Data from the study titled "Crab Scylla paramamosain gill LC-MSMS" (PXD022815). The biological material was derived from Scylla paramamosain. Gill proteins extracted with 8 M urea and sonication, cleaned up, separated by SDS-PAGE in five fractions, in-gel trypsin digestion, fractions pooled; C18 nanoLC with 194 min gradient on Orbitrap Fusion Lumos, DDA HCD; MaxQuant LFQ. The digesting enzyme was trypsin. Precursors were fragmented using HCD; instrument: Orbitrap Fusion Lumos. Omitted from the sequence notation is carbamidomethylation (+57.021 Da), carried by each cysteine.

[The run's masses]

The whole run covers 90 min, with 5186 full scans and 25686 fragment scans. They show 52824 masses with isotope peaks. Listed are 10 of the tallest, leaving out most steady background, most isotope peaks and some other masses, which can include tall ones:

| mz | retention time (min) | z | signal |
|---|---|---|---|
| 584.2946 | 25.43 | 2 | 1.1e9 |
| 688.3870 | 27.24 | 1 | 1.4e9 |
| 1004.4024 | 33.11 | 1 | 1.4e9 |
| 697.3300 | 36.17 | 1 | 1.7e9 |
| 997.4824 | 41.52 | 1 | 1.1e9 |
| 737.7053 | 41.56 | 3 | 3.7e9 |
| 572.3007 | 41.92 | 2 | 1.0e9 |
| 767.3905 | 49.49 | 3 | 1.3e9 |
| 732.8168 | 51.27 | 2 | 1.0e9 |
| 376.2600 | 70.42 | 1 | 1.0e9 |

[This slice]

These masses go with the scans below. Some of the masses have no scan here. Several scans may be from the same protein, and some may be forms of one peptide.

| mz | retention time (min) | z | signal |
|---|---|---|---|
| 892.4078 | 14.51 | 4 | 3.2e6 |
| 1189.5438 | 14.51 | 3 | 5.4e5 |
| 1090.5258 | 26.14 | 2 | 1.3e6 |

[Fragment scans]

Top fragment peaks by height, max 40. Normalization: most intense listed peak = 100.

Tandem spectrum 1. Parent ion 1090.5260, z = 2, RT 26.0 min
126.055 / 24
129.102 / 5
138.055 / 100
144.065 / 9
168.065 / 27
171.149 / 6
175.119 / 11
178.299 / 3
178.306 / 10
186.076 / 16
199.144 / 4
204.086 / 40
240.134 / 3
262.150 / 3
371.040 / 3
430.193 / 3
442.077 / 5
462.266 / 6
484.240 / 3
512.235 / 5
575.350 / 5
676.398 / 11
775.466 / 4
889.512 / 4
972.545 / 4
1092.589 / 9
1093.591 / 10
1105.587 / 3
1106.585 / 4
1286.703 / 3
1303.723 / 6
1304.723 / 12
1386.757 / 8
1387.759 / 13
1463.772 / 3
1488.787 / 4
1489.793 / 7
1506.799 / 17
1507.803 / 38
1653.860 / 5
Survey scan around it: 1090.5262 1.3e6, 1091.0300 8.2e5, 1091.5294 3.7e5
Call: VVTDN[Glycan:HexNAc2Hex2Fuc1]VTLTVSR (90%)
What each peak is: 138.055 HexNAc fragment oxonium; 144.065 HexNAc fragment oxonium; 168.065 HexNAc-2H2O oxonium; 171.149 a_2; 175.119 y_1; 186.076 HexNAc-H2O oxonium; 199.144 b_2; 204.086 HexNAc oxonium; 262.150 y_2; 430.193 int. VTDN; 462.266 y_4; 512.235 b_5-NH3; 575.350 y_5; 676.398 y_6; 775.466 y_7; 889.512 y_8; 1105.587 y_10; 1106.585 y_10 iso1; 1303.723 Y0; 1506.799 Y1

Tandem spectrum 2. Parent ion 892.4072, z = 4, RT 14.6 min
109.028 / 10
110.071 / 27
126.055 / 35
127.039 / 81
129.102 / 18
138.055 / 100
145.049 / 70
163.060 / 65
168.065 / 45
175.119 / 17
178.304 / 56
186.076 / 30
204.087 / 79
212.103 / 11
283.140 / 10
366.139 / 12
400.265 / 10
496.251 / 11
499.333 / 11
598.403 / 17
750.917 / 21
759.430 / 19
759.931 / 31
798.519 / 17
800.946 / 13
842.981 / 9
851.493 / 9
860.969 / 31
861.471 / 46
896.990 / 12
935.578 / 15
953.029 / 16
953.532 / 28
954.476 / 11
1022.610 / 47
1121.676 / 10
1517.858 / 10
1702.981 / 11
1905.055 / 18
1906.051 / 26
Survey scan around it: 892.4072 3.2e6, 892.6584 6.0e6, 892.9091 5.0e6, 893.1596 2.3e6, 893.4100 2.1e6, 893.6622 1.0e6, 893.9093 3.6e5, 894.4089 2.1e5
Call: IAPNAN[Glycan:HexNAc2Hex9]VSHTVVVRPK (90%)
What each peak is: 110.071 H immonium; 129.102 y_1-H2O; 138.055 HexNAc fragment oxonium; 168.065 HexNAc-2H2O oxonium; 186.076 HexNAc-H2O oxonium; 204.087 HexNAc oxonium; 212.103 int. PN; 283.140 int. APN; 366.139 HexHexNAc oxonium; 400.265 y_3; 496.251 int. PNANV; 499.333 y_4; 598.403 y_5; 750.917 y_14-NH3++; 759.430 y_14++; 759.931 y_14++ iso1; 798.519 y_7; 851.493 Y0++; 935.578 y_8; 953.029 Y1++; 953.532 Y1++ iso1; 1022.610 y_9; 1121.676 y_10; 1517.858 y_14; 1905.055 Y1; 1906.051 Y1 iso1

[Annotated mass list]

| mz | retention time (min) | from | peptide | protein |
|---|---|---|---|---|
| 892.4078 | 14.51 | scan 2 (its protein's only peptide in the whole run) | IAPNAN[Glycan:HexNAc2Hex9]VSHTVVVRPK | Translocon-associated protein subunit beta (A0AAW0SSV8) (rests on one peptide) |
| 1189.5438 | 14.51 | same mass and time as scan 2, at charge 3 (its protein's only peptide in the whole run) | IAPNAN[Glycan:HexNAc2Hex9]VSHTVVVRPK | Translocon-associated protein subunit beta (A0AAW0SSV8) (rests on one peptide) |
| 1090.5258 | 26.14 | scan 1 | VVTDN[Glycan:HexNAc2Hex2Fuc1]VTLTVSR | Basement membrane-specific heparan sulfate proteoglycan core protein (A0AAW0UMJ9) |